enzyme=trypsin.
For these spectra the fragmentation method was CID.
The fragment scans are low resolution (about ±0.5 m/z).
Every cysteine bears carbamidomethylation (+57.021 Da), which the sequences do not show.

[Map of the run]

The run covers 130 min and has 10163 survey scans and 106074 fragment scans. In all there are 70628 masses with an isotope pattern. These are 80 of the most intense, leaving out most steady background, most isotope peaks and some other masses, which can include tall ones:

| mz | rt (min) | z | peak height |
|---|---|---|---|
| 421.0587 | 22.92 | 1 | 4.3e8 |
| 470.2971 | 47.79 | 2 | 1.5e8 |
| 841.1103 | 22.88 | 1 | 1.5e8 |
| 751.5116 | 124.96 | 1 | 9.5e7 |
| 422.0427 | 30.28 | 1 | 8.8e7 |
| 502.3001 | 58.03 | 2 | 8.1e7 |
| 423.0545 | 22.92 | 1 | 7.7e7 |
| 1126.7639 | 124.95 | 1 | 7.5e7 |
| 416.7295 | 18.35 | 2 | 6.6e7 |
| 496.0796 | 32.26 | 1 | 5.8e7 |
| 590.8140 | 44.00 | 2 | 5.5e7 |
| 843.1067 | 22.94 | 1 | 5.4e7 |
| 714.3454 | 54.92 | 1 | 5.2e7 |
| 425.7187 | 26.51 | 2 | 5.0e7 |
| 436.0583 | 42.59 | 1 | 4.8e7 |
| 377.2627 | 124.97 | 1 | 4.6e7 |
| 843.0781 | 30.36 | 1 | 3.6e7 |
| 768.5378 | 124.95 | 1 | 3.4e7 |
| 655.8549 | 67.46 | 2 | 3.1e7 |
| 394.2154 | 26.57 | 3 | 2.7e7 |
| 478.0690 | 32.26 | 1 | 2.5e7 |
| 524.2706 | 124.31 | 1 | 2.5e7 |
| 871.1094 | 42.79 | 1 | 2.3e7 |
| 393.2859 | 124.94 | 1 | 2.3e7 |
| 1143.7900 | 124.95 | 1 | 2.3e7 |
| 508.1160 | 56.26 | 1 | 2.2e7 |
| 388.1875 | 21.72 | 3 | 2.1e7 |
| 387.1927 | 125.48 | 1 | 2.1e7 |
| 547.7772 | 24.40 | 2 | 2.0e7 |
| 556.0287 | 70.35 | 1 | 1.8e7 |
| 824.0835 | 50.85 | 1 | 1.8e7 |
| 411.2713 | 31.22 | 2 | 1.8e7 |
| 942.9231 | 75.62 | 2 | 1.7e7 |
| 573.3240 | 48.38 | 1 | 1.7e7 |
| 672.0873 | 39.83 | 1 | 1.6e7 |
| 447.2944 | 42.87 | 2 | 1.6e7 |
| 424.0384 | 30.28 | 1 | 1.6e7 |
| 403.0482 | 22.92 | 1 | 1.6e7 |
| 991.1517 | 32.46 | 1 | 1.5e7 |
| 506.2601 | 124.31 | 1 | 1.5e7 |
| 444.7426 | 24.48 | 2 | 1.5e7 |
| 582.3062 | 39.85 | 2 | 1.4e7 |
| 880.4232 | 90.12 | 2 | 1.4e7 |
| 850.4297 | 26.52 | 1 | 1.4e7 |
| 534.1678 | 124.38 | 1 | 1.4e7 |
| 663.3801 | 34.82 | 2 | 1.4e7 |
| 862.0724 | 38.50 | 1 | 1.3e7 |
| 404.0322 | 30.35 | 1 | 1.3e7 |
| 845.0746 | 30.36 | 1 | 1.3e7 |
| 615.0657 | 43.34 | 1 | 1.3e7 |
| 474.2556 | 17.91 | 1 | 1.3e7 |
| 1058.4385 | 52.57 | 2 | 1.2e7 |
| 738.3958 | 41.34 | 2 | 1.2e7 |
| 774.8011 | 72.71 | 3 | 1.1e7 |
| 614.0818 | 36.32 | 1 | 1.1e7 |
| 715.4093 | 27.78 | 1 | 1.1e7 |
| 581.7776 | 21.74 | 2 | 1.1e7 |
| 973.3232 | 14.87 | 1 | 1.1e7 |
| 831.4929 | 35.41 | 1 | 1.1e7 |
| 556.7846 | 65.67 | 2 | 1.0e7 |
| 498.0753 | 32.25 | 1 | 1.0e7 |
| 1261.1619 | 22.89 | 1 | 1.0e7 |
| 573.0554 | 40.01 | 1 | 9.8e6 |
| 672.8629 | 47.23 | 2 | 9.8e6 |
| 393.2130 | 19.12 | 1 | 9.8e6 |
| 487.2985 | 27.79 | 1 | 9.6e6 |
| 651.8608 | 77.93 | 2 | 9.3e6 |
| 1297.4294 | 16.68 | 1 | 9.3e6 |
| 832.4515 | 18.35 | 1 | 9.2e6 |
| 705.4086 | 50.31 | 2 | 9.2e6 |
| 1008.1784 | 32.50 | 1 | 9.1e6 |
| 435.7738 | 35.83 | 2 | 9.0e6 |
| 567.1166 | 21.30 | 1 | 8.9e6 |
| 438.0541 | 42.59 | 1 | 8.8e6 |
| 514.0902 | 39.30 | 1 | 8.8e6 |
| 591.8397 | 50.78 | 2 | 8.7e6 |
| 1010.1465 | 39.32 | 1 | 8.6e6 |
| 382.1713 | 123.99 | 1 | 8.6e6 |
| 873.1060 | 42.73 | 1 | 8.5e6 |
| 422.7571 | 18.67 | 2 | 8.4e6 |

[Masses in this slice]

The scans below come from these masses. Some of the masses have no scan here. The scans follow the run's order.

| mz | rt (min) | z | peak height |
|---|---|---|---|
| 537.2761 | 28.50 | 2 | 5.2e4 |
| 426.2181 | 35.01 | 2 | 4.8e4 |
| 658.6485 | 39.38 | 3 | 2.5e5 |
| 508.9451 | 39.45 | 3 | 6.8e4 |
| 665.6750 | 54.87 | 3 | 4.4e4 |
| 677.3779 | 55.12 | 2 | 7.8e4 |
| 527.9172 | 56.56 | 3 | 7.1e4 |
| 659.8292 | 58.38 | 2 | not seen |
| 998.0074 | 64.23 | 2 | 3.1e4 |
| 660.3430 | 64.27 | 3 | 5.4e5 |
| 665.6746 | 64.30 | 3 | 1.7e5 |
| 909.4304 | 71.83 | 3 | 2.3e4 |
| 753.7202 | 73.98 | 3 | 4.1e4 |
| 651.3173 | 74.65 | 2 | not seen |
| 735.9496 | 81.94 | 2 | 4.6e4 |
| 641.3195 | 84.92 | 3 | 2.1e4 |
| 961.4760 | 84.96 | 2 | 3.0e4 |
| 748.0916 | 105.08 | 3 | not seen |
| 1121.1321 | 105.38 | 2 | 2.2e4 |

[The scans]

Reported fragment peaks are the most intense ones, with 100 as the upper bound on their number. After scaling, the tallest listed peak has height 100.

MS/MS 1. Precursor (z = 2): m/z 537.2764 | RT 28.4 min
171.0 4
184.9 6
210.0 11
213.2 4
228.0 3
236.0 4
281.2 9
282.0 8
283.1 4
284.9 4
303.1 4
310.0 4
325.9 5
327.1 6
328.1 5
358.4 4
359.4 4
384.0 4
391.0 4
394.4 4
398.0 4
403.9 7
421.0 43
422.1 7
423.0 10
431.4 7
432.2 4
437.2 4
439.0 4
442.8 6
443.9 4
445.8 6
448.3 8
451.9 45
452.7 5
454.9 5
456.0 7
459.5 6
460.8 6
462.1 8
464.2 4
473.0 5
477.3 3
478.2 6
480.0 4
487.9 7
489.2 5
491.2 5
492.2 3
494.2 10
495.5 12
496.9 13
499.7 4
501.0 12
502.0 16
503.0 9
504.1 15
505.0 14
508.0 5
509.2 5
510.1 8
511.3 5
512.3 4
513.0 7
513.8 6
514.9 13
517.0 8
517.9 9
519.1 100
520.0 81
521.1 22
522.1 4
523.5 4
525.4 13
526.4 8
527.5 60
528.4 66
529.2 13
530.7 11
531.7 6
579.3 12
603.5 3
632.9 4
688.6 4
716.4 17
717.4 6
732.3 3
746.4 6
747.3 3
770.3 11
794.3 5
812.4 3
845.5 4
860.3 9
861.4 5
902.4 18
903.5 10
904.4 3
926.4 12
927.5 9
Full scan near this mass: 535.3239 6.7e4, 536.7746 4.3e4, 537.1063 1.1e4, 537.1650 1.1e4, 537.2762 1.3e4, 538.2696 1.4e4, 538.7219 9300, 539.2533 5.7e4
Sequence: GIGEHFEGVK via the M+1 peak
Probability: 99%
Annotated peaks:
  432.2 y4
  579.3 y5
  716.4 y6
  845.5 y7
  902.4 y8
  451.9 y8²⁺
  171.0 b2
  494.2 b5
  770.3 b7
  926.4 b9
  527.5 precursor-H2O²⁺
  717.4 y6 M+1
  903.5 y8 M+1

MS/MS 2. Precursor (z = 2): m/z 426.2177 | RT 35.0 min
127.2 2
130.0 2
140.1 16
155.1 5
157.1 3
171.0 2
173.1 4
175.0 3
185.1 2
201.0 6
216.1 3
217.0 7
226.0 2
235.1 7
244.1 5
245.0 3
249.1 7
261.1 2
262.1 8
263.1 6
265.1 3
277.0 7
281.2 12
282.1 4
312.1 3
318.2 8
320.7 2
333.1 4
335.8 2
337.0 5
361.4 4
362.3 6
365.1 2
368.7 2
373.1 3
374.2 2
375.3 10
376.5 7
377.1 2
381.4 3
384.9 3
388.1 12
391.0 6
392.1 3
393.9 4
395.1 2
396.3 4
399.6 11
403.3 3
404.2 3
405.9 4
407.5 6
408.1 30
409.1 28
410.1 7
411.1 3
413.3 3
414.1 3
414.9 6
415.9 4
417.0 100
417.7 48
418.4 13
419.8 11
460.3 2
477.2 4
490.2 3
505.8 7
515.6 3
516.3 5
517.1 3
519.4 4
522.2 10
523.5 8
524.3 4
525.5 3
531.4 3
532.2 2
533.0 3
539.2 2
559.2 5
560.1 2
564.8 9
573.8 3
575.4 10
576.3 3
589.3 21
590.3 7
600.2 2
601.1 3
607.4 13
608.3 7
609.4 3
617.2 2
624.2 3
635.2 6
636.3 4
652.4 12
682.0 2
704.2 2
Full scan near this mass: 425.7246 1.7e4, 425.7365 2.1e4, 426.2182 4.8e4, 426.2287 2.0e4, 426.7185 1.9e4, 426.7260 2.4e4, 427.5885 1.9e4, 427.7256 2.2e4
Sequence: no reliable match

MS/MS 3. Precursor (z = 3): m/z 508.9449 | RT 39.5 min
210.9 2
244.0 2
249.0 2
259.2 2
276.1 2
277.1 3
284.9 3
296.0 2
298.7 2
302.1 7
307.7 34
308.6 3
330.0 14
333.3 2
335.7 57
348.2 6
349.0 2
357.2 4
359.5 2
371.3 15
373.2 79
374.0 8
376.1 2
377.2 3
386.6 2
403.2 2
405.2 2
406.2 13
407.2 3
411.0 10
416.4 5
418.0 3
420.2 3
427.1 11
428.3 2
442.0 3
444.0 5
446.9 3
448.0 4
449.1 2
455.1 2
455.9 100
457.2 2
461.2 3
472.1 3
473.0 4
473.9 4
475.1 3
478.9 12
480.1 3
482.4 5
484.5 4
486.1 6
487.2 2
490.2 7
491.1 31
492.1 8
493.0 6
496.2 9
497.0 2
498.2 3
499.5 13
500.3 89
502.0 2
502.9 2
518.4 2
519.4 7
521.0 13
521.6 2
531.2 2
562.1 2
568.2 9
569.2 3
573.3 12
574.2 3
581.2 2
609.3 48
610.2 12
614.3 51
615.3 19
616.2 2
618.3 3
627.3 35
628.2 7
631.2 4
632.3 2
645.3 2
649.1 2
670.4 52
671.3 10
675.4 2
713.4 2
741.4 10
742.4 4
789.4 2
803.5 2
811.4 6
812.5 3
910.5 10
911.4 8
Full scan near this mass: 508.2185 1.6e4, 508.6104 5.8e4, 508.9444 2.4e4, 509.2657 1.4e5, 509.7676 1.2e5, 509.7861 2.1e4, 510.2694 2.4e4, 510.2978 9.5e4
Sequence: SRPIEEVVPGDGIR via the M+1 peak
Probability: 40%
Other possibilities: another sequence or form (confidence 60%)
Annotated peaks:
  614.3 y6
  307.7 y6²⁺
  713.4 y7
  811.4 b7
  406.2 b7²⁺
  910.5 b8
  455.9 b8²⁺
  615.3 y6 M+1

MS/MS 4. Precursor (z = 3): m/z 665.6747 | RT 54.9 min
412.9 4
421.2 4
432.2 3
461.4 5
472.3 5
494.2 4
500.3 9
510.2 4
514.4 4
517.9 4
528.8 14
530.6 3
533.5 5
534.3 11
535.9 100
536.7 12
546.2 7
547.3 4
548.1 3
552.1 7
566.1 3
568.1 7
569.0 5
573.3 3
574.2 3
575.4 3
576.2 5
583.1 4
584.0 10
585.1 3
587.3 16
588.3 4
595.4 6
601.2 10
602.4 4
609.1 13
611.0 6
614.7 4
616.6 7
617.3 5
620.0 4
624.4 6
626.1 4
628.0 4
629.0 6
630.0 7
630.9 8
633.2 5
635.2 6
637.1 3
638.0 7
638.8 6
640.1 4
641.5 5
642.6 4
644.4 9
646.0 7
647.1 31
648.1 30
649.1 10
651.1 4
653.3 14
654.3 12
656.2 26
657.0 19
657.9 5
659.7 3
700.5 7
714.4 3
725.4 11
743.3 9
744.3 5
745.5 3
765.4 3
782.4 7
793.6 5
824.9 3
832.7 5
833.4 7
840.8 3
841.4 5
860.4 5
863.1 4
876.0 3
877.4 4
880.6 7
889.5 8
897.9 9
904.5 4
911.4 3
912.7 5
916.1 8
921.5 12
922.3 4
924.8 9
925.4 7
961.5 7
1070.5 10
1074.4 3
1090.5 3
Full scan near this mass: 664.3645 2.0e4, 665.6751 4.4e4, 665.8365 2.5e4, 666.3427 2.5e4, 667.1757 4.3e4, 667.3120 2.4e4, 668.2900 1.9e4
Sequence: YGVKPDAETLDM(ox)LNTIAK
Probability: 99%
Annotated peaks:
  921.5 y8
  860.4 b8
  961.5 b9
  725.4 b13²⁺
  889.5 b16²⁺
  924.8 b17²⁺
  528.8 b10-H2O²⁺
  922.3 y8 M+1

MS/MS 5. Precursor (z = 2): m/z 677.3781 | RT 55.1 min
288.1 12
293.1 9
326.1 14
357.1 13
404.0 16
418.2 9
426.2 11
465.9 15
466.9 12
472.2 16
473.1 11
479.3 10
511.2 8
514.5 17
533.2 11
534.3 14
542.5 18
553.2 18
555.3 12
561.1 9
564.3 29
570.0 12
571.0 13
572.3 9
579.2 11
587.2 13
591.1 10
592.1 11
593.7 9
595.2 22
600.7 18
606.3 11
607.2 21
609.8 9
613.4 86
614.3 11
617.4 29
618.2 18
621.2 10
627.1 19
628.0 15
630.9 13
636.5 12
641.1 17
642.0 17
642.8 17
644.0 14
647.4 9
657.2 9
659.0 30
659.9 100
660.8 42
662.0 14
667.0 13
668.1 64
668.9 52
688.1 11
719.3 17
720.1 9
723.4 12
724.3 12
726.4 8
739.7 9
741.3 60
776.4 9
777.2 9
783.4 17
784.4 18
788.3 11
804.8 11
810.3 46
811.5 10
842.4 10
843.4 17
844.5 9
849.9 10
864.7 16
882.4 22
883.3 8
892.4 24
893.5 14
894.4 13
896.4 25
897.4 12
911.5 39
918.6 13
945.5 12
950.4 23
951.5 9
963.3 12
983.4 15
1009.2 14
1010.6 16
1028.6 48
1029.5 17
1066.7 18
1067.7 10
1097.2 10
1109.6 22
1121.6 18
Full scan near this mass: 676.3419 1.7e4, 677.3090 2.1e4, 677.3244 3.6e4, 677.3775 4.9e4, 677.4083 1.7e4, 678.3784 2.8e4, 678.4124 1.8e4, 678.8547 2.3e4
Sequence: SQGAVQGLPIDLR
Probability: 99%
Annotated peaks:
  288.1 y2
  613.4 y5
  726.4 y6
  783.4 y7
  911.5 y8
  1010.6 y9
  741.3 b8
  326.1 b4-H2O
  426.2 b5-NH3
  723.4 b8-H2O
  668.1 precursor-H2O²⁺
  614.3 y5 M+1

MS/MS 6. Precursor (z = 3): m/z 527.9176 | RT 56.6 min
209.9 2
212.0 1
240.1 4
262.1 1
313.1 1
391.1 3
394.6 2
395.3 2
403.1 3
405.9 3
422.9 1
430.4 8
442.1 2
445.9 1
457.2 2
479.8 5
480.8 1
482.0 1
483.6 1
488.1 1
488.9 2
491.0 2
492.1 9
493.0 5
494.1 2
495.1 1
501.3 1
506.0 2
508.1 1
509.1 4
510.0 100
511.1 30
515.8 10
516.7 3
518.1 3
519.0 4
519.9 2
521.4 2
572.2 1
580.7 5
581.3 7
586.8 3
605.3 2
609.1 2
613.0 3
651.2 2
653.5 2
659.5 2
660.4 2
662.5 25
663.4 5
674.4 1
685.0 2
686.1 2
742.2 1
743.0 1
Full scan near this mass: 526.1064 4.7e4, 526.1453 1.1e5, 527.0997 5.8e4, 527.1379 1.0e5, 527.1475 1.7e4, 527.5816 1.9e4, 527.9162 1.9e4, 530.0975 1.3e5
Sequence: unknown

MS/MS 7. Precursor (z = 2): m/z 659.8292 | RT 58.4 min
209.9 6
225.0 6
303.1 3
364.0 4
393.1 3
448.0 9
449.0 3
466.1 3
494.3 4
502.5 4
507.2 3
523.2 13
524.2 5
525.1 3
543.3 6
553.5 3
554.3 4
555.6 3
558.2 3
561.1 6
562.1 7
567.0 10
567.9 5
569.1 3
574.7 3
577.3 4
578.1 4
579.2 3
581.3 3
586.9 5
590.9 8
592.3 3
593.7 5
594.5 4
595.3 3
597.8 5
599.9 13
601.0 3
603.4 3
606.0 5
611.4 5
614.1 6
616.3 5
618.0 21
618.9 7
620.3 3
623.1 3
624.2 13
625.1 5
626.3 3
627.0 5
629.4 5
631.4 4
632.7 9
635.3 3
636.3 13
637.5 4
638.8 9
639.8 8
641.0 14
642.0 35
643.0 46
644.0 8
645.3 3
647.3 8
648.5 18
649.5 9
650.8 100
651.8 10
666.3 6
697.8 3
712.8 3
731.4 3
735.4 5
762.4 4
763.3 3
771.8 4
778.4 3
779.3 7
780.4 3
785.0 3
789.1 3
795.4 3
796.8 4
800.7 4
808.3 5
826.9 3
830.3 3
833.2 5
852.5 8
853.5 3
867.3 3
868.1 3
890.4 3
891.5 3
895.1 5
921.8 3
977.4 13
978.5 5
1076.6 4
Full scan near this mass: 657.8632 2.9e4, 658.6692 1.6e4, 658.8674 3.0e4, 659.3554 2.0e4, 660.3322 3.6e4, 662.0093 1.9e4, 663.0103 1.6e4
Sequence: QNVGGQVLGYFH
Probability: 99%
Annotated peaks:
  303.1 y2
  466.1 y3
  523.2 y4
  636.3 y5
  735.4 y6
  977.4 y9
  1076.6 y10
  448.0 y3-H2O
  225.0 b2-H2O
  666.3 b7-NH3
  778.4 b8-H2O
  650.8 precursor-H2O²⁺
  449.0 y3-H2O M+1
  524.2 y4 M+1
  637.5 y5 M+1
  978.5 y9 M+1

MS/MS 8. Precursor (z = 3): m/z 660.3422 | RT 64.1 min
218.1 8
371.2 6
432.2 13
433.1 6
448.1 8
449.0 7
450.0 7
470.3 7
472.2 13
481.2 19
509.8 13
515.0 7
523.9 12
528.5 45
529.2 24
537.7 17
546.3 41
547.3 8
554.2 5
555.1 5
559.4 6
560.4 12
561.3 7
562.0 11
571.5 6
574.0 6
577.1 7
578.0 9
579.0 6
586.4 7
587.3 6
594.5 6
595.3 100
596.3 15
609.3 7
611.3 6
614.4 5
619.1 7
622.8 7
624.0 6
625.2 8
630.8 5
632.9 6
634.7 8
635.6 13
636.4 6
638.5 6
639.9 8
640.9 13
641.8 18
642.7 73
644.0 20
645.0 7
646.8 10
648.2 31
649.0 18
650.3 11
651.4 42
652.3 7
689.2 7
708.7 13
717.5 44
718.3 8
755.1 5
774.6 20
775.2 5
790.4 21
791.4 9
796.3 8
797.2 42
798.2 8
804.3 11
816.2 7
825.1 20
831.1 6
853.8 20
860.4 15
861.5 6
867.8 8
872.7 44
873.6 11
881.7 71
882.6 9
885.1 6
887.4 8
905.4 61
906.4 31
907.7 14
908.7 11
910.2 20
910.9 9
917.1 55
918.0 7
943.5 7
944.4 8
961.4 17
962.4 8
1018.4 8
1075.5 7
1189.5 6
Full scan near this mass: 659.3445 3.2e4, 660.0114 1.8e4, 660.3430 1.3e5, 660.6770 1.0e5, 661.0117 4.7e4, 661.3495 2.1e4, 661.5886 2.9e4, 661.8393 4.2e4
Compared with scan 4, the neutral mass is about 16.00 Da lighter. The peaks in common include that scan's b8 and b9. Shifted by that mass, divided by the ion's charge: scan 4's b13²⁺ to 717.5, b16²⁺ to 881.7, b17²⁺ to 917.1, y8 to 905.4.
Sequence: YGVKPDAETLDMLNTIAK
Probability: 99%
Annotated peaks:
  218.1 y2
  432.2 y4
  546.3 y5
  790.4 y7
  905.4 y8
  1018.4 y9
  509.8 y9²⁺
  560.4 y10²⁺
  625.2 y11²⁺
  448.1 b4
  860.4 b8
  961.4 b9
  481.2 b9²⁺
  537.7 b10²⁺
  1189.5 b11
  595.3 b11²⁺
  717.5 b13²⁺
  774.6 b14²⁺
  825.1 b15²⁺
  881.7 b16²⁺
  917.1 b17²⁺
  887.4 y8-H2O
  472.2 b9-H2O²⁺
  547.3 y5 M+1
  791.4 y7 M+1
  861.5 b8 M+1
  906.4 y8 M+1
  962.4 b9 M+1

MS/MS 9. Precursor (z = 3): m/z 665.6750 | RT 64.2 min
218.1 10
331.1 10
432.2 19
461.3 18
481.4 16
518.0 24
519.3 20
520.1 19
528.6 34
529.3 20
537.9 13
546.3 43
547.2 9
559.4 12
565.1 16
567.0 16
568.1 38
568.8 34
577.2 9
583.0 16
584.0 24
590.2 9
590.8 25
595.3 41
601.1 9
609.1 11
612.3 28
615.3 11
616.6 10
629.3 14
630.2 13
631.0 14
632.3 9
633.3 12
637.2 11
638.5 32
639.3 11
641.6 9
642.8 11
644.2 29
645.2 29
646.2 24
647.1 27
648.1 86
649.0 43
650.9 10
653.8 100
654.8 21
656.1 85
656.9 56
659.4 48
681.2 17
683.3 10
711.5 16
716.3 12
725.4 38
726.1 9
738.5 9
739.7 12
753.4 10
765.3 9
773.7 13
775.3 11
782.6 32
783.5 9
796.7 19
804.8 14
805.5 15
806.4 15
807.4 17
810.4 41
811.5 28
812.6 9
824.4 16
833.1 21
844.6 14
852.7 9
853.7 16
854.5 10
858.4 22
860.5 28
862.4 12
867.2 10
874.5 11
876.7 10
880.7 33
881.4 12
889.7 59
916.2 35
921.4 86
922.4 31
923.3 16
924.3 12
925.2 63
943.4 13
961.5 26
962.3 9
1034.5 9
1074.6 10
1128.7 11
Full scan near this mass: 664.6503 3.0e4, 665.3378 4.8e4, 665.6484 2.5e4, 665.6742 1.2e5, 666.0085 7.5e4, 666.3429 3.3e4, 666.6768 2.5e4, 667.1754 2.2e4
The same precursor as scan 4, but 9 min later. The peaks in common include scan 4's b8, b9, b13²⁺, b16²⁺, b17²⁺ and y8.
Sequence: YGVKPDAETLDM(ox)LNTIAK
Probability: 99%
Annotated peaks:
  218.1 y2
  331.1 y3
  432.2 y4
  546.3 y5
  659.4 y6
  806.4 y7
  921.4 y8
  1034.5 y9
  518.0 y9²⁺
  568.1 y10²⁺
  860.5 b8
  961.5 b9
  481.4 b9²⁺
  1074.6 b10
  537.9 b10²⁺
  595.3 b11²⁺
  725.4 b13²⁺
  782.6 b14²⁺
  833.1 b15²⁺
  889.7 b16²⁺
  925.2 b17²⁺
  916.2 b17-H2O²⁺ or y17²⁺
  547.2 y5 M+1
  922.4 y8 M+1
  962.3 b9 M+1

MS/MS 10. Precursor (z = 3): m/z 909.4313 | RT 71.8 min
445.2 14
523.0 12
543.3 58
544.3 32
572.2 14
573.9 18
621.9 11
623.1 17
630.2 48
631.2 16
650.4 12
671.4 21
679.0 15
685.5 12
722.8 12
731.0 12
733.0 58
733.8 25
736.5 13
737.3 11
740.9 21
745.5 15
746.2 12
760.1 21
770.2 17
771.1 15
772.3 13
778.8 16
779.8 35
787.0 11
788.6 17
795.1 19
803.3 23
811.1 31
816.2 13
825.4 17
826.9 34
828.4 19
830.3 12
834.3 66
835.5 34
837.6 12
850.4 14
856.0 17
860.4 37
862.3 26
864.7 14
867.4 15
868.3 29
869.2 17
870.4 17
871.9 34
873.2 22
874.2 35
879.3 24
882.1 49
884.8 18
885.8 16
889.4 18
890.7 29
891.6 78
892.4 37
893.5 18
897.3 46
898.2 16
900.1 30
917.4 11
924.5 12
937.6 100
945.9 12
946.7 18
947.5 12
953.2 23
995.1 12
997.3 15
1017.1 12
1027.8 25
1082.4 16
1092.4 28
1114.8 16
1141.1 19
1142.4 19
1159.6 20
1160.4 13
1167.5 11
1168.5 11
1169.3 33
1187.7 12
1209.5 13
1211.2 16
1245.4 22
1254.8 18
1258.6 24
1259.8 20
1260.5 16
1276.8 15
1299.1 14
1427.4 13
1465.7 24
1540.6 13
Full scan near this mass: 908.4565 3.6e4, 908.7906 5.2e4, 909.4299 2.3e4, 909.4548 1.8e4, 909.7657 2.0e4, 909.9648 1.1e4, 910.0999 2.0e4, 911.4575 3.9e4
Sequence: MSLLPNQQAADEELSTYYQPGVDR via the M+1 peak
Probability: 90%
Annotated peaks:
  543.3 y5
  671.4 y6
  834.3 y7
  997.3 y8
  778.8 y13²⁺
  871.9 y15²⁺
  445.2 b4
  1540.6 b14
  946.7 b17²⁺
  1027.8 b18²⁺
  1167.5 y10-H2O
  937.6 b17-H2O²⁺
  1092.4 y19²⁺ or b19²⁺
  1169.3 b21²⁺ or b11

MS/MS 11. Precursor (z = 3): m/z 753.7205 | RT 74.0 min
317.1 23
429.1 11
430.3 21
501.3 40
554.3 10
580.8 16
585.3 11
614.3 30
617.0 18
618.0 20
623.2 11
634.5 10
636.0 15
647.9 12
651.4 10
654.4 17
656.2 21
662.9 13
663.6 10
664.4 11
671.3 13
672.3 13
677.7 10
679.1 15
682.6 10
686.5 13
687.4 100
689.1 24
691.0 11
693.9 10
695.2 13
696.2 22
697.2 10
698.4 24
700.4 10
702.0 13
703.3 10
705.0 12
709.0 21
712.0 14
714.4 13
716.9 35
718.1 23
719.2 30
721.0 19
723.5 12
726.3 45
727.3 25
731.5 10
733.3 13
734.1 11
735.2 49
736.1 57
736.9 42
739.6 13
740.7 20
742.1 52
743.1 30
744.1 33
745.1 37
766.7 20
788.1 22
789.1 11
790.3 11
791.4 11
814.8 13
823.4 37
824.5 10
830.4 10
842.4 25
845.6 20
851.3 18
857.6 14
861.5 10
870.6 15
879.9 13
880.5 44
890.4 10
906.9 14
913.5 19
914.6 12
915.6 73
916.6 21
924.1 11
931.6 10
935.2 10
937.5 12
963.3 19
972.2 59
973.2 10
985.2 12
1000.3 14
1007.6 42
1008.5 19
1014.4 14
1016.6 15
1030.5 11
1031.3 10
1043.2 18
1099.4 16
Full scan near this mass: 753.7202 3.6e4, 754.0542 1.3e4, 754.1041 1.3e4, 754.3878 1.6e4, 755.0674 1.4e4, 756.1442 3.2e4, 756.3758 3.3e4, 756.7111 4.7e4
Sequence: VALETACPGTVSCADILALAAR
Probability: 99%
Annotated peaks:
  317.1 y3
  430.3 y4
  501.3 y5
  614.3 y6
  913.5 y9
  580.8 y11²⁺
  924.1 y18²⁺
  745.1 b7
  1000.3 b10
  1099.4 b11
  823.4 b16²⁺
  879.9 b17²⁺
  915.6 b18²⁺
  972.2 b19²⁺
  1007.6 b20²⁺
  1043.2 b21²⁺
  842.4 y8 or b8
  914.6 y9 M+1

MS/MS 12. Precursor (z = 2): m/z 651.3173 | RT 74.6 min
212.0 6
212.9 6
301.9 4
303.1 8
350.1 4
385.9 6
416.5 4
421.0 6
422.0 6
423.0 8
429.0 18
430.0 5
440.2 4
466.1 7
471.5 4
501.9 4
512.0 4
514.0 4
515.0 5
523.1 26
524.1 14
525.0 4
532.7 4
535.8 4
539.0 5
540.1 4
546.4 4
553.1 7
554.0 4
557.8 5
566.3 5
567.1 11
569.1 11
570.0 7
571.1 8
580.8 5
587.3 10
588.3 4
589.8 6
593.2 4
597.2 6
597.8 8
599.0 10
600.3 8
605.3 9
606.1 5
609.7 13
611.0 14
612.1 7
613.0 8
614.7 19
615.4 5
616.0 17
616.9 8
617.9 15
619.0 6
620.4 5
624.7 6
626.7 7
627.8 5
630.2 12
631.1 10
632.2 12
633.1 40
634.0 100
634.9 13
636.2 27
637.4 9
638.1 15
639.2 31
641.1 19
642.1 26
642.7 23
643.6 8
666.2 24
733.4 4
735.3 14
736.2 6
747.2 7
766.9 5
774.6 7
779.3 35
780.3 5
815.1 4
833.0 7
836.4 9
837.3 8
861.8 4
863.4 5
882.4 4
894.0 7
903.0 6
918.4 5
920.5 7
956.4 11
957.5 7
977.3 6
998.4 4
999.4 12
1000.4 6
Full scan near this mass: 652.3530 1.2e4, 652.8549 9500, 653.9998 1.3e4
Relative to scan 7, this peptide measures about 17.02 Da lighter. The peaks in common include that scan's y2, y3, y4, y5 and y6.
Sequence: (pyro)-QNVGGQVLGYFH
Probability: 99%
Annotated peaks:
  303.1 y2
  466.1 y3
  523.1 y4
  636.2 y5
  735.3 y6
  863.4 y7
  567.1 b6
  666.2 b7
  779.3 b8
  836.4 b9
  999.4 b10
  421.0 b5-H2O
  642.1 precursor-H2O²⁺
  637.4 y5 M+1
  736.2 y6 M+1
  780.3 b8 M+1
  1000.4 b10 M+1

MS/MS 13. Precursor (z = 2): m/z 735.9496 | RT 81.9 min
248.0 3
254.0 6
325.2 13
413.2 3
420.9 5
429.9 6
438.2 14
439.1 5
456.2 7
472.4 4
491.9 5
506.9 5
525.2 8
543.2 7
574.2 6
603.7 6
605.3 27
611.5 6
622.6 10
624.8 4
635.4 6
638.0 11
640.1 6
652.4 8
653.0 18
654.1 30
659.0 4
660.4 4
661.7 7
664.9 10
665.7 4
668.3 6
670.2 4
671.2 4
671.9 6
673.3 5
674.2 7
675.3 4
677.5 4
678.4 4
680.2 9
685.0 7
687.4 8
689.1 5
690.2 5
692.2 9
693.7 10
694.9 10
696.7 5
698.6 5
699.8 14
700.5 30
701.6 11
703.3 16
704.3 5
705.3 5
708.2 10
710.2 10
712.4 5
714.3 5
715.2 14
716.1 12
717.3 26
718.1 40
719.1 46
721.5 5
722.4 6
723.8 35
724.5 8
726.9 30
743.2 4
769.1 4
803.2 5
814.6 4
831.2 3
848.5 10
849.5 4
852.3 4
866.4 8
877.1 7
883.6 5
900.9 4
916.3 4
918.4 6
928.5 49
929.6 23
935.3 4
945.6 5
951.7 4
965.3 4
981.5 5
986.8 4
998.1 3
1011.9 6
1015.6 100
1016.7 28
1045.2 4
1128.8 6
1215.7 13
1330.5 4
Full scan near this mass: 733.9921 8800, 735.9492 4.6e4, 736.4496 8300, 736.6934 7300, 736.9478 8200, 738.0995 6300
Sequence: AALSISPILPLFTK
Probability: 99%
Annotated peaks:
  605.3 y5
  928.5 y8
  1015.6 y9
  1128.8 y10
  1215.7 y11
  664.9 y12²⁺
  456.2 b5
  543.2 b6
  866.4 b9
  814.6 y7-NH3
  325.2 b4-H2O
  438.2 b5-H2O
  525.2 b6-H2O
  848.5 b9-H2O
  945.6 b10-H2O
  700.5 y13²⁺ or y6-H2O
  726.9 precursor-H2O²⁺
  439.1 b5-H2O M+1
  849.5 b9-H2O M+1
  929.6 y8 M+1
  1016.7 y9 M+1

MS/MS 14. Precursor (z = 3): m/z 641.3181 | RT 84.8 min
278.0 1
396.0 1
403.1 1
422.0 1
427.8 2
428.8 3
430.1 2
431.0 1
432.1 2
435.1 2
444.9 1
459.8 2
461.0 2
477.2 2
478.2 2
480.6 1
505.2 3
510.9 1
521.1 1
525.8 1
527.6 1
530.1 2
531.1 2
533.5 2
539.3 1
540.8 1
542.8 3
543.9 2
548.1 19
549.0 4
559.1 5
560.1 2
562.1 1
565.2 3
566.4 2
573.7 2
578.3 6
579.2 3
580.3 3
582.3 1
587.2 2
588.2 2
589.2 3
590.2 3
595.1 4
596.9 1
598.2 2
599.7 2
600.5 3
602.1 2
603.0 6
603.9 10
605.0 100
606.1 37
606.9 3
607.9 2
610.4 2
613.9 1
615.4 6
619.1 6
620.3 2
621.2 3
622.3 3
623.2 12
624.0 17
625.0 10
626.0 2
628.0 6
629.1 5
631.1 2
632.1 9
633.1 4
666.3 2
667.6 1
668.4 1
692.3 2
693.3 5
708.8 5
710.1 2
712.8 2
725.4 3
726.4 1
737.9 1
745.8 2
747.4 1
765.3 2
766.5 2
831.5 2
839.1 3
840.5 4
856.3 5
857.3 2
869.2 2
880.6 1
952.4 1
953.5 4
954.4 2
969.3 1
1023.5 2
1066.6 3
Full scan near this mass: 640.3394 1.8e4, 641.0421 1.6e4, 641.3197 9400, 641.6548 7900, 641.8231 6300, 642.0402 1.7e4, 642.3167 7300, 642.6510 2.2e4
Sequence: IEGPAAWDILYNFEQR
Probability: 90%
Annotated peaks:
  432.1 y3
  693.3 y5
  856.3 y6
  725.4 b7
  953.5 b9
  1066.6 b10
  726.4 b7 M+1
  857.3 y6 M+1
  954.4 b9 M+1

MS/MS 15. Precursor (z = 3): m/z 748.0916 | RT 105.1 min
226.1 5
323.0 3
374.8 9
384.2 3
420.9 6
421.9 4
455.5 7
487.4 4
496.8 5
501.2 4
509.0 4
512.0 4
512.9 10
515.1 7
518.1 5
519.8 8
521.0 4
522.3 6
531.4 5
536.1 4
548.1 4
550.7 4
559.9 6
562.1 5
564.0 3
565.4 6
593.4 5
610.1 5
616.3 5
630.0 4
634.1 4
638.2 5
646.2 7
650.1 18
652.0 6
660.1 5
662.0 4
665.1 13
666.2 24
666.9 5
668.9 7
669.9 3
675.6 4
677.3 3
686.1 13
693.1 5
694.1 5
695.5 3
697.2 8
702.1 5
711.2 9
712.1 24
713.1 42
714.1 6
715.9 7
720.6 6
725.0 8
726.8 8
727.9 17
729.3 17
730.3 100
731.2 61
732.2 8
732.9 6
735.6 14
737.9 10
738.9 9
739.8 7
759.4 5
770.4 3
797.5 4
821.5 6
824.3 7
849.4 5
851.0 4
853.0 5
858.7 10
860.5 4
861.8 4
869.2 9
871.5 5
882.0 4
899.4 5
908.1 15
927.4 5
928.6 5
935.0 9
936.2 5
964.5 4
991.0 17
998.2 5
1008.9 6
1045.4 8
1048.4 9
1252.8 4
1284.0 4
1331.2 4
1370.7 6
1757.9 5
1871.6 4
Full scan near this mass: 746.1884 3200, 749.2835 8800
Sequence: SLLIVAEDLESEALGTLIINK via the M+1 peak
Probability: 75%
Other possibilities: another sequence or form (confidence 25%)
Annotated peaks:
  487.4 y4
  871.5 y8
  858.7 y16²⁺
  908.1 y17²⁺
  964.5 y18²⁺
  650.1 b12²⁺
  1370.7 b13
  686.1 b13²⁺
  821.5 b16²⁺
  935.0 b18²⁺
  991.0 b19²⁺
  1048.4 b20²⁺
  869.2 b17-H2O²⁺

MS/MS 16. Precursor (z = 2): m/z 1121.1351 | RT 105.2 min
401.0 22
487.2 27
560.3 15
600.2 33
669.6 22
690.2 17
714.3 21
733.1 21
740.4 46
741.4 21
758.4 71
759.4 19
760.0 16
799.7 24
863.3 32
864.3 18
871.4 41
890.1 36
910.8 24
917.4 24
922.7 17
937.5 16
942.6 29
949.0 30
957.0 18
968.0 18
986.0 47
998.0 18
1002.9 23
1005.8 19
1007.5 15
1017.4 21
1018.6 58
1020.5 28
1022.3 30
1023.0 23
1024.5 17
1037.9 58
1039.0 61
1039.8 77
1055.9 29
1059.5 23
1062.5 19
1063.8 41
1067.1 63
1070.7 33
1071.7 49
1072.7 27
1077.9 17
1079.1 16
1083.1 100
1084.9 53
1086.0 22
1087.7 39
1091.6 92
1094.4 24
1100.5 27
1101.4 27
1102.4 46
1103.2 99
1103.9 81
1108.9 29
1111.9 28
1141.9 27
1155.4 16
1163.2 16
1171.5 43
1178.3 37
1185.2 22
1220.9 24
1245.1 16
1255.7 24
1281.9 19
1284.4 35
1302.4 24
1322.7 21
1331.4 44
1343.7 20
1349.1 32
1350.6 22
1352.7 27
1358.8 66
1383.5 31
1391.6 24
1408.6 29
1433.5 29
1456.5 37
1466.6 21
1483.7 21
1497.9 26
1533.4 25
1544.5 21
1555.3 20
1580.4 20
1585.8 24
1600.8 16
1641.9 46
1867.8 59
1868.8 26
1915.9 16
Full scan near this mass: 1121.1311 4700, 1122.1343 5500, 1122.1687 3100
Sequence: SLLIVAEDLESEALGTLIINK
Probability: 90%
Annotated peaks:
  487.2 y4
  600.2 y5
  758.4 y7
  871.4 y8
  942.6 y9
  1071.7 y10
  1483.7 b14
  1641.9 b16
  1867.8 b18
  1352.7 b13-H2O
  1111.9 precursor-H2O²⁺
  759.4 y7 M+1
  1072.7 y10 M+1
  1868.8 b18 M+1

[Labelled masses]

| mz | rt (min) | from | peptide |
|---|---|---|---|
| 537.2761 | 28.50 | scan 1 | GIGEHFEGVK via the M+1 peak |
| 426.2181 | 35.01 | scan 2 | no label |
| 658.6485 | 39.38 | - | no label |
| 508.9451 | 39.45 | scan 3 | SRPIEEVVPGDGIR via the M+1 peak (only a guess) |
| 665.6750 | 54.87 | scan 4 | YGVKPDAETLDM(ox)LNTIAK |
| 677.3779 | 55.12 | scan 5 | SQGAVQGLPIDLR |
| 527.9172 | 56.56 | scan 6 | no label |
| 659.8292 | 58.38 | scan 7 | QNVGGQVLGYFH |
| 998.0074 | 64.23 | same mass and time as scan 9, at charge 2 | YGVKPDAETLDM(ox)LNTIAK |
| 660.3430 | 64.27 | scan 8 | YGVKPDAETLDMLNTIAK |
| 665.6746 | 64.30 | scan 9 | YGVKPDAETLDM(ox)LNTIAK |
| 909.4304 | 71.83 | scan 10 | MSLLPNQQAADEELSTYYQPGVDR via the M+1 peak |
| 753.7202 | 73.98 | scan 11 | VALETACPGTVSCADILALAAR |
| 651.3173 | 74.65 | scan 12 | (pyro)-QNVGGQVLGYFH |
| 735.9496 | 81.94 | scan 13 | AALSISPILPLFTK |
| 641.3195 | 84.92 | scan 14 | IEGPAAWDILYNFEQR |
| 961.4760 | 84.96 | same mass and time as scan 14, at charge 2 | IEGPAAWDILYNFEQR |
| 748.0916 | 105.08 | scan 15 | SLLIVAEDLESEALGTLIINK via the M+1 peak (uncertain) |
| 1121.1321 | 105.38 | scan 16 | SLLIVAEDLESEALGTLIINK |